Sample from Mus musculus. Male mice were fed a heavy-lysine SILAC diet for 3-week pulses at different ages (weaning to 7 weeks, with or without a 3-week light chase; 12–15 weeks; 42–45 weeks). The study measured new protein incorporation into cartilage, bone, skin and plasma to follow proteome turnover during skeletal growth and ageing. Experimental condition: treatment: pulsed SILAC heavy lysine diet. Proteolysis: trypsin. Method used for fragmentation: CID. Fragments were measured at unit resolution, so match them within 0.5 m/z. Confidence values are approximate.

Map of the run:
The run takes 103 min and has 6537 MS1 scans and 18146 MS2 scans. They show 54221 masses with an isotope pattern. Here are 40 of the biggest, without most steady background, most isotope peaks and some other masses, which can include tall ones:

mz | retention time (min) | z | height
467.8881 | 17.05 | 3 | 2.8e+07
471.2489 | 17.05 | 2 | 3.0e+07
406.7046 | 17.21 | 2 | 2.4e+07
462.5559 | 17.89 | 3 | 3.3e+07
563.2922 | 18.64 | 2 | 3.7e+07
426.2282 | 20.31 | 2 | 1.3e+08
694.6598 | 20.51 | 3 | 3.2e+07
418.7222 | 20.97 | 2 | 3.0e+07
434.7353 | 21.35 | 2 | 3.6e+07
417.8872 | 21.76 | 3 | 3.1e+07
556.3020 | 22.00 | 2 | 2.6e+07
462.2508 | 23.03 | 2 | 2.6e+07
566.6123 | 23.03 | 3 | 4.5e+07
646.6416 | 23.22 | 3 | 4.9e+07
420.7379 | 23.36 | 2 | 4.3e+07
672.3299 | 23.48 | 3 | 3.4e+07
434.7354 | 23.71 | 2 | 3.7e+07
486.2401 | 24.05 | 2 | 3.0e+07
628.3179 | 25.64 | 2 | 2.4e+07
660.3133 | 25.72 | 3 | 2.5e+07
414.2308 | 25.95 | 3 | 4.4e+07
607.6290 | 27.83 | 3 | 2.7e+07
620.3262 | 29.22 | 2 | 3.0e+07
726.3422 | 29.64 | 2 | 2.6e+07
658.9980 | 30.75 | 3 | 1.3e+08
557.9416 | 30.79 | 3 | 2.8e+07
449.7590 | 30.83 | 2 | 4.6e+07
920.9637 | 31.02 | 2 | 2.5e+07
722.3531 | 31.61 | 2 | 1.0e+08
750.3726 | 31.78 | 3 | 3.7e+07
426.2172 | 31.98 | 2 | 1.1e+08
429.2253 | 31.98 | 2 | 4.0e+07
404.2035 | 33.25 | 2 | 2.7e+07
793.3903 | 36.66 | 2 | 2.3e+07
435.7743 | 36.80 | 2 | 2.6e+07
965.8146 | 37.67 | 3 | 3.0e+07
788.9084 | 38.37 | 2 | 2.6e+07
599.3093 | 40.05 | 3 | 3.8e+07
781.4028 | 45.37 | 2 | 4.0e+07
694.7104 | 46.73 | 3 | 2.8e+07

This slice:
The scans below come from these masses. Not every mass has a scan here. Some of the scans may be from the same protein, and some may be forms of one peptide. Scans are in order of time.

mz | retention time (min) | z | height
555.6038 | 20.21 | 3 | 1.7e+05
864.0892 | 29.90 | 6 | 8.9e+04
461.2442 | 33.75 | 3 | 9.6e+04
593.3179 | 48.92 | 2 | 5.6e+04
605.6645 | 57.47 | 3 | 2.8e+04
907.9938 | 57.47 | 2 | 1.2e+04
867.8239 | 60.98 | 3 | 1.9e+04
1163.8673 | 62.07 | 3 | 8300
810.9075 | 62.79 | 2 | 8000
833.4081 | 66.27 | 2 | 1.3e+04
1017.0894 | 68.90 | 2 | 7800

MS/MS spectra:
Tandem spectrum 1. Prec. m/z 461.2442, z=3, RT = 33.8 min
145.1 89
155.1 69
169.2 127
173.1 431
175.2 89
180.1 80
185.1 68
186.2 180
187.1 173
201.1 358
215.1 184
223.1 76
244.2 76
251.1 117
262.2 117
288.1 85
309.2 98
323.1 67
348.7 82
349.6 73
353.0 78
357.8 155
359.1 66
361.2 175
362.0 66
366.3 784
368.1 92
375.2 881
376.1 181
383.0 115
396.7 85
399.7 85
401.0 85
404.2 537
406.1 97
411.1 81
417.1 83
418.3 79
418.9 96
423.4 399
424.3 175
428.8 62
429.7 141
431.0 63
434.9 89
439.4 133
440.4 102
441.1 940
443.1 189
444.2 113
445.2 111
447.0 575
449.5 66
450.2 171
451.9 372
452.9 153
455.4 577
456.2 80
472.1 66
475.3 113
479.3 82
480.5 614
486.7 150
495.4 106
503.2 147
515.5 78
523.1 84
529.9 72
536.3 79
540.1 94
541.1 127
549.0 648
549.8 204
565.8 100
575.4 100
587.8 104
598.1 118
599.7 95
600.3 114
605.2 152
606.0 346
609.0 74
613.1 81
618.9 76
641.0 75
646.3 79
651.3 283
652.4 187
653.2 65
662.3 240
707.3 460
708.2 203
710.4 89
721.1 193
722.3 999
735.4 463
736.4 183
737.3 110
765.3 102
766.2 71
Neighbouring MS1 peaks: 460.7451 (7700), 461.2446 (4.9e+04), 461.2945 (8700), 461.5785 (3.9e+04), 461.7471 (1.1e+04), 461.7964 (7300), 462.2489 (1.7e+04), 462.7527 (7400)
Assigned peaks:
- 175.2: y1
- 262.2: y2
- 375.2: y3
- 503.2: y4
- 309.2: y5^2
- 366.3: y6^2
- 480.5: y8^2
- 549.0: y9^2
- 404.2: y10^3
- 173.1: b1
- 536.3: b4
- 651.3: b5
- 765.3: b6
- 244.2: y2-H2O
- 145.1: a1
- 455.4: parent-H2O^3
- 376.1: y3 M+1
Rank 1: (carb)-ELHLDNNKLSR
Conf.: very likely
From: Biglycan (Bgn, P28653)

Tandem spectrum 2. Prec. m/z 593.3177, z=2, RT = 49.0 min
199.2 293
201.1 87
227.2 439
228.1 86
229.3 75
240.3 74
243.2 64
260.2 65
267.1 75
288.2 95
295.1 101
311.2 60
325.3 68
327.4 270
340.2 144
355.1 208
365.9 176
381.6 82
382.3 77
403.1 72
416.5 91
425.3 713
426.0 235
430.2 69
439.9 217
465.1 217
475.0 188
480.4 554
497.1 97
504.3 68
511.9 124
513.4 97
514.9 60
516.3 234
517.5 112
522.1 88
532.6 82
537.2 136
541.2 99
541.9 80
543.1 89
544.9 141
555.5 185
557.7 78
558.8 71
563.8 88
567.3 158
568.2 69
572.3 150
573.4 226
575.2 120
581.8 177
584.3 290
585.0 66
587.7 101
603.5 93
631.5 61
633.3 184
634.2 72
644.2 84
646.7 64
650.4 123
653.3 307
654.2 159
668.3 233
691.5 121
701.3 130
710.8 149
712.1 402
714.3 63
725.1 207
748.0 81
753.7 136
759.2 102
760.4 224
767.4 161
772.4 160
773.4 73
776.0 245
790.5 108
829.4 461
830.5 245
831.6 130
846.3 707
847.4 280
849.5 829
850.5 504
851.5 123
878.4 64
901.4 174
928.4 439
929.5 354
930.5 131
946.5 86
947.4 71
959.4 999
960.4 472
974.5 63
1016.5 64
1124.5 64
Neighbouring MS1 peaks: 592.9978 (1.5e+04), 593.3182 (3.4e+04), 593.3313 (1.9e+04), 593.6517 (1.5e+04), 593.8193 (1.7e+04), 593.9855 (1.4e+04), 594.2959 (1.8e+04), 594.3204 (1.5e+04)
Assigned peaks:
- 240.3: y2
- 311.2: y3
- 497.1: y4
- 644.2: y5
- 759.2: y6
- 846.3: y7
- 959.4: y8
- 480.4: y8^2
- 227.2: b2
- 340.2: b3
- 946.5: b8
- 928.4: b8-H2O
- 199.2: a2
- 584.3: parent-H2O^2
- 847.4: y7 M+1
- 960.4: y8 M+1
Rank 1: LLLSDM(ox)WASK(+6)
Conf.: very likely
Other contenders: LLLSDMW(ox)ASK(+6) - long shot
Same sequence; the site is what is uncertain.
From: Plakophilin-1 (Pkp1, P97350)

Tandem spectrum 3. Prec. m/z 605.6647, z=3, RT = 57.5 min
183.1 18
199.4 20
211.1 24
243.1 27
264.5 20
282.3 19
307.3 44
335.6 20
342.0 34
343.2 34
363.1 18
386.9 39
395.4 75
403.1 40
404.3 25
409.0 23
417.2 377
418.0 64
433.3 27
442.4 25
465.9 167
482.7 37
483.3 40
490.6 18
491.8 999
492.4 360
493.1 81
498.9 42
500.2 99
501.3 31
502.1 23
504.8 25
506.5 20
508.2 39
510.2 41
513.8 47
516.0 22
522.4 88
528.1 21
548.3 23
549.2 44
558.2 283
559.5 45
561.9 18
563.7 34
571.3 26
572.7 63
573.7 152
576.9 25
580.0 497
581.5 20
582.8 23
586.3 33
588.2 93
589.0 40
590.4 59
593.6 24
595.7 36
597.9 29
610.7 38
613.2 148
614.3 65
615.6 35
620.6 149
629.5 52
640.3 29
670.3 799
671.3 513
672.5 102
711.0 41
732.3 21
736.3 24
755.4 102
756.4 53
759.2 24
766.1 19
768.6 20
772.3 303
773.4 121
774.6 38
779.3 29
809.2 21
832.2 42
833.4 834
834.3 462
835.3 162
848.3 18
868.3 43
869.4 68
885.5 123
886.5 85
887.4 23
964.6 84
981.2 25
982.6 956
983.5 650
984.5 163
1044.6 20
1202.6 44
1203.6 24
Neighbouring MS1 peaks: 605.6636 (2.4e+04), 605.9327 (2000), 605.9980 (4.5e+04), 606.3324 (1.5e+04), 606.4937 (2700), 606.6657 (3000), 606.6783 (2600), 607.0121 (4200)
Assigned peaks:
- 558.2: y4
- 772.3: y6
- 885.5: y7
- 982.6: y8
- 491.8: y8^2
- 573.7: y9^2
- 1202.6: y10
- 500.2: b4
- 613.2: b5
- 670.3: b6
- 833.4: b7
- 417.2: b7^2
- 465.9: b8^2
- 522.4: b9^2
- 572.7: b10^2
- 711.0: b12^2
- 755.4: y6-NH3
- 620.6: b11-H2O^2 or b11-NH3^2
- 501.3: b4 M+1
- 614.3: b5 M+1
- 756.4: y6-NH3 M+1
- 773.4: y6 M+1
- 834.3: b7 M+1
- 886.5: y7 M+1
- 983.5: y8 M+1
- 1203.6: y10 M+1
Rank 1: HSQFIGYPITLYLEK(+6)
Conf.: near certain
From: Heat shock protein HSP 90-beta (Hsp90ab1, P11499)

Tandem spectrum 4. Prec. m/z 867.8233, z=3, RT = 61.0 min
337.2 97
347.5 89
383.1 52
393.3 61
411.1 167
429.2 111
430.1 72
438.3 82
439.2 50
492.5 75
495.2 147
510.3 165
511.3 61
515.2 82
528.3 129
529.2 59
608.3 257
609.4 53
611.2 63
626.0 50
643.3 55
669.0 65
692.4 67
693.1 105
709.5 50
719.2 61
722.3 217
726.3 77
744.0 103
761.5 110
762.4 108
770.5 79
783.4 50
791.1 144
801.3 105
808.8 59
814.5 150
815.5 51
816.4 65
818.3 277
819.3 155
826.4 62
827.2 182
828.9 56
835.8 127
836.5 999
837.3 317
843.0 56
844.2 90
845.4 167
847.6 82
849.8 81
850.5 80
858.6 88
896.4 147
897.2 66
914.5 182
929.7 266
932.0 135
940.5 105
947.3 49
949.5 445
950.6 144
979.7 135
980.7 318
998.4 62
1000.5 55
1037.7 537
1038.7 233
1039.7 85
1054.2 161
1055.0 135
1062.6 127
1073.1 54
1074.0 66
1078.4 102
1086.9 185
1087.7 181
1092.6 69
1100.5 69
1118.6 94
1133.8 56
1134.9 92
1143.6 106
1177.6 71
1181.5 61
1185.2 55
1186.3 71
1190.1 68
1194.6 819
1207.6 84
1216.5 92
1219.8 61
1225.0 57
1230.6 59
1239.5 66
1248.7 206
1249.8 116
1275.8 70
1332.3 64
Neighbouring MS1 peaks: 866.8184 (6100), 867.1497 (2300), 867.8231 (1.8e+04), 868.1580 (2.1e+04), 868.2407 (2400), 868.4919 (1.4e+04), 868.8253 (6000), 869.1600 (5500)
Assigned peaks:
- 337.2: y3
- 438.3: y4
- 495.2: y5
- 608.3: y6
- 722.3: y7
- 836.5: y8
- 949.5: y9
- 1062.6: y10
- 1177.6: y11
- 1248.7: y12
- 929.7: y18^2
- 1037.7: y20^2
- 1086.9: y21^2
- 1143.6: y22^2
- 1194.6: y23^2
- 429.2: b4
- 528.3: b5
- 643.3: b6
- 801.3: b8
- 914.5: b9
- 1118.6: b11
- 770.5: b15^2
- 827.2: b16^2
- 940.5: b18^2
- 1054.2: b20^2
- 411.1: b4-H2O
- 510.3: b5-H2O
- 726.3: b7-H2O
- 783.4: b8-H2O
- 896.4: b9-H2O
- 1100.5: b11-H2O
- 761.5: b15-H2O^2
- 511.3: b5-H2O M+1
- 529.2: b5 M+1
- 609.4: y6 M+1
- 950.6: y9 M+1
- 1249.8: y12 M+1
Rank 1: TLTLVDTGIGM(ox)TK(+6)ADLINNLGTIAK(+6)
Conf.: likely
Other contenders: TLTIVDTGIGM(ox)TK(+6)ADLINNLGTIAK(+6) - long shot
Leucine and isoleucine cannot be told apart here.
From: Heat shock protein HSP 90-beta (Hsp90ab1, P11499) (or a close relative)

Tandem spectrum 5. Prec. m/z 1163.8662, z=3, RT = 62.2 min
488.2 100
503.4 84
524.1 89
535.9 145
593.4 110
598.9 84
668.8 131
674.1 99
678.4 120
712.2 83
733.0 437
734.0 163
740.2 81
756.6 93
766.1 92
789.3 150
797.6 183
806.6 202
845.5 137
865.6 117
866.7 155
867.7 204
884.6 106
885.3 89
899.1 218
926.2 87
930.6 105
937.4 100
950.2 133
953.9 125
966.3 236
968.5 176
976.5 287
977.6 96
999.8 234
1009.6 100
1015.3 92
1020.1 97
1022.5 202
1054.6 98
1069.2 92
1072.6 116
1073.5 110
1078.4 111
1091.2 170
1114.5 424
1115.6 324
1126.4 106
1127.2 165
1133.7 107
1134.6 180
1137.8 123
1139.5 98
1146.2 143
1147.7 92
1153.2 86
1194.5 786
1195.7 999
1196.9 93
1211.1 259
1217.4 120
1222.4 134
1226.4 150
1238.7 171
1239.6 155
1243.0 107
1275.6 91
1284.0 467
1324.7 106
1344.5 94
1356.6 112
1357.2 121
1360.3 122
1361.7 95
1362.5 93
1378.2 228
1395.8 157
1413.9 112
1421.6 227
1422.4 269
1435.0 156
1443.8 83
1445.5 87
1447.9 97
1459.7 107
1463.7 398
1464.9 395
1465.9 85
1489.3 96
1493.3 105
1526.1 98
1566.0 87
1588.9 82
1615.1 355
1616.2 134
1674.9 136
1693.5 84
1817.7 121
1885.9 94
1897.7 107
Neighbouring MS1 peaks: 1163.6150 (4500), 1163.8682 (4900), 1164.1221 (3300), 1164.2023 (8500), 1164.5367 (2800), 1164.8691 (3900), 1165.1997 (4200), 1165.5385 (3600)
Assigned peaks:
- 678.4: y5
- 976.5: y8
- 1238.7: y10
- 1463.7: y13
- 899.1: y16^2
- 999.8: y18^2
- 1226.4: y22^2
- 1356.6: y25^2
- 1615.1: y29^2
- 1153.2: b10
- 1693.5: b15
- 1897.7: b17
- 1126.4: b21^2
- 977.6: y8 M+1
- 1239.6: y10 M+1
- 1464.9: y13 M+1
Rank 1: NM(ox)NC(cam)IEM(ox)GGNPLENSGFEPGAFDGLKLNYLR
Conf.: near certain
From: Biglycan (Bgn, P28653)

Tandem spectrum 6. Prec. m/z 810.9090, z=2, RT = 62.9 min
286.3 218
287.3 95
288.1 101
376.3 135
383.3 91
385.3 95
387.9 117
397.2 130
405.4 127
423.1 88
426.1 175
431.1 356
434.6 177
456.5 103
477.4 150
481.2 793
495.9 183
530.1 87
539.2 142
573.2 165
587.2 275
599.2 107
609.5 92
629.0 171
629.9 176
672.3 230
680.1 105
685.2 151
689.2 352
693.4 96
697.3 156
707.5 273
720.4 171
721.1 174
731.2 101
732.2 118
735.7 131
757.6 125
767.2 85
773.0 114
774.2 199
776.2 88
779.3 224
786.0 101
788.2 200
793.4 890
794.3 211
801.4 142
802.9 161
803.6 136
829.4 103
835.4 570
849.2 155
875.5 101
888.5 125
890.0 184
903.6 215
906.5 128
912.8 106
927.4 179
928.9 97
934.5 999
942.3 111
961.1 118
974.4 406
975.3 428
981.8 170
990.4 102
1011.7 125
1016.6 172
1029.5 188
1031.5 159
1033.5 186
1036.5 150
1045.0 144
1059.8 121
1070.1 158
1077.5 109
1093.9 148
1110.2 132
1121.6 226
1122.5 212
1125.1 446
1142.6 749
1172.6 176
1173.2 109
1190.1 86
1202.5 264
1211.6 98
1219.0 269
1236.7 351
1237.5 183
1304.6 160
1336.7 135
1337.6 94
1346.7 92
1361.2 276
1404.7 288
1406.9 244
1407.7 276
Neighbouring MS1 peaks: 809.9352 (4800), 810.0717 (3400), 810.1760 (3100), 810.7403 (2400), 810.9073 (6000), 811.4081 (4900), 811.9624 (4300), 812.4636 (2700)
Assigned peaks:
- 431.1: y3
- 974.4: y8
- 1121.6: y9
- 1236.7: y10
- 1406.9: y12
- 286.3: b3
- 385.3: b4
- 1077.5: b10
- 829.4: b8-H2O
- 1172.6: b11-H2O
- 1237.5: y10 M+1
Rank 1: TIAVDFSLDDIYDK(+6)
Conf.: very likely
From: Very-long-chain 3-oxoacyl-CoA reductase (Hsd17b12, O70503)

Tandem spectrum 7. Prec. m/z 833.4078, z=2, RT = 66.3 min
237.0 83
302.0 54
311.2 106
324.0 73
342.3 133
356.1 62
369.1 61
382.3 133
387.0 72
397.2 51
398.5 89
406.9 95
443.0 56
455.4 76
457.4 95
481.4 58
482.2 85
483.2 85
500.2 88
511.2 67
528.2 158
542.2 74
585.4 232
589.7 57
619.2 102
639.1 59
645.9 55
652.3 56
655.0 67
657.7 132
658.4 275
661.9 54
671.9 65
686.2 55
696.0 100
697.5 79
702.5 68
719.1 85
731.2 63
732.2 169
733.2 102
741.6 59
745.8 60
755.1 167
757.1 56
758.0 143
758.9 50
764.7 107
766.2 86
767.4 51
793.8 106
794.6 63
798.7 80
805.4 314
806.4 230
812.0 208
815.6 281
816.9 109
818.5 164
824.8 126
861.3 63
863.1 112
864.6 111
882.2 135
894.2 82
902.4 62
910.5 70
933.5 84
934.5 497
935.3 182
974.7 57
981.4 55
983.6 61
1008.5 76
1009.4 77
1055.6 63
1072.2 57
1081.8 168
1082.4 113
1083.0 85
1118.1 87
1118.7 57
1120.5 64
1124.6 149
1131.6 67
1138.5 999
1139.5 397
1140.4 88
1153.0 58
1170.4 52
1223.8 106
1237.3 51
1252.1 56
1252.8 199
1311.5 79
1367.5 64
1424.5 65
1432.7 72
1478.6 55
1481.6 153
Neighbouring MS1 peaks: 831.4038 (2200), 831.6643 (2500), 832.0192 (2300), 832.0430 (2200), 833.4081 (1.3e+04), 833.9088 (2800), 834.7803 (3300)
Assigned peaks:
- 311.2: y3
- 382.3: y4
- 511.2: y5
- 658.4: y6
- 805.4: y7
- 934.5: y8
- 1081.8: y9
- 1138.5: y10
- 1481.6: y13
- 528.2: b5
- 585.4: b6
- 861.3: b8
- 1008.5: b9
- 1120.5: y10-H2O
- 397.2: b4-H2O
- 1424.5: b13-H2O
- 500.2: a5
- 935.3: y8 M+1
- 1139.5: y10 M+1
Rank 1: LADDLGFEFFEASAK(+6)
Conf.: near certain
From: Ras-related protein Rab-3D (Rab3d, P35276)

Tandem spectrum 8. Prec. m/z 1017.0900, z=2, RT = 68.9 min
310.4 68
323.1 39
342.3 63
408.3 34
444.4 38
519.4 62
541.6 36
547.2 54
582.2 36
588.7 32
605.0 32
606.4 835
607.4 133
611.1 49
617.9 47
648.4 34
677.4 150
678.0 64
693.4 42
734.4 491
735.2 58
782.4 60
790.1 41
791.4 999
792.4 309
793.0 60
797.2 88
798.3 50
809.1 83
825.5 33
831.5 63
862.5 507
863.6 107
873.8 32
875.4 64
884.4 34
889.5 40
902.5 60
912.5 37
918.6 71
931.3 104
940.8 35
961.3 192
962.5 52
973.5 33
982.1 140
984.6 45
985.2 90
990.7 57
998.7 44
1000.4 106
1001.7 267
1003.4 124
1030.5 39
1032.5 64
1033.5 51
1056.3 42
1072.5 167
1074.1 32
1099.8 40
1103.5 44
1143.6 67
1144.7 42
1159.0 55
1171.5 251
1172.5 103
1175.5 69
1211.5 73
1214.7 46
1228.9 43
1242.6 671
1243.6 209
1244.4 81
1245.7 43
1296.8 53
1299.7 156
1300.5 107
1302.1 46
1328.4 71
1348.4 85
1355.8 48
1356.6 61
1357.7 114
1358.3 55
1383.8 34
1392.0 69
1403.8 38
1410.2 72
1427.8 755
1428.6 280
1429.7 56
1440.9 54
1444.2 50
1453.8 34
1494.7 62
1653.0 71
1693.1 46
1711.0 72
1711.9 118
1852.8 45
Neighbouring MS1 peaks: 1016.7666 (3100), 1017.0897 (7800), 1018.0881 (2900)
Assigned peaks:
- 606.4: y6
- 677.4: y7
- 734.4: y8
- 791.4: y9
- 862.5: y10
- 1032.5: y12
- 1001.7: b9
- 1072.5: b10
- 1171.5: b11
- 1242.6: b12
- 1299.7: b13
- 1356.6: b14
- 1427.8: b15
- 1711.0: b18
- 912.5: b8-H2O
- 984.6: b9-NH3
- 902.5: a8
- 973.5: a9
- 1143.6: a11
- 607.4: y6 M+1
- 792.4: y9 M+1
- 863.6: y10 M+1
- 1033.5: y12 M+1
- 1172.5: b11 M+1
- 1243.6: b12 M+1
- 1300.5: b13 M+1
- 1428.6: b15 M+1
Rank 1: LVQIEYALAAVAGGAPSVGIK(+6)
Conf.: near certain
From: Proteasome subunit alpha type-2 (Psma2, P49722)

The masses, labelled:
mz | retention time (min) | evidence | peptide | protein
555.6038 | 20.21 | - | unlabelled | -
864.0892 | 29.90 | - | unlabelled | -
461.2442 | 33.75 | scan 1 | (carb)-ELHLDNNKLSR | Bgn
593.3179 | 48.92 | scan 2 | LLLSDM(ox)WASK(+6) (site uncertain) | Pkp1
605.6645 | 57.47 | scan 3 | HSQFIGYPITLYLEK(+6) | Hsp90ab1
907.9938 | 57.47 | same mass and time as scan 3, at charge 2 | HSQFIGYPITLYLEK(+6) | Hsp90ab1
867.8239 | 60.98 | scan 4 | TLTLVDTGIGM(ox)TK(+6)ADLINNLGTIAK(+6) (I or L uncertain) | Hsp90ab1 (or a close relative)
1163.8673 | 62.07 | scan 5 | NM(ox)NC(cam)IEM(ox)GGNPLENSGFEPGAFDGLKLNYLR | Bgn
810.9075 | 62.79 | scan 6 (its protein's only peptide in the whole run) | TIAVDFSLDDIYDK(+6) | Hsd17b12 (rests on one peptide)
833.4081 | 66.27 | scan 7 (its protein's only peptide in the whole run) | LADDLGFEFFEASAK(+6) | Rab3d (rests on one peptide)
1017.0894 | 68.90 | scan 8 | LVQIEYALAAVAGGAPSVGIK(+6) | Psma2

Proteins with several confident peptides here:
- Scans 1 and 5: 2 peptides of Biglycan (Bgn, P28653). These scans cover residues 185-215 and 282-292 of its 369 residues.
- Scans 3 and 4: 2 peptides of Heat shock protein HSP 90-beta (Hsp90ab1, P11499). These scans cover residues 83-107 and 205-219 of its 724 residues. 1 of the peptides could also come from a close relative.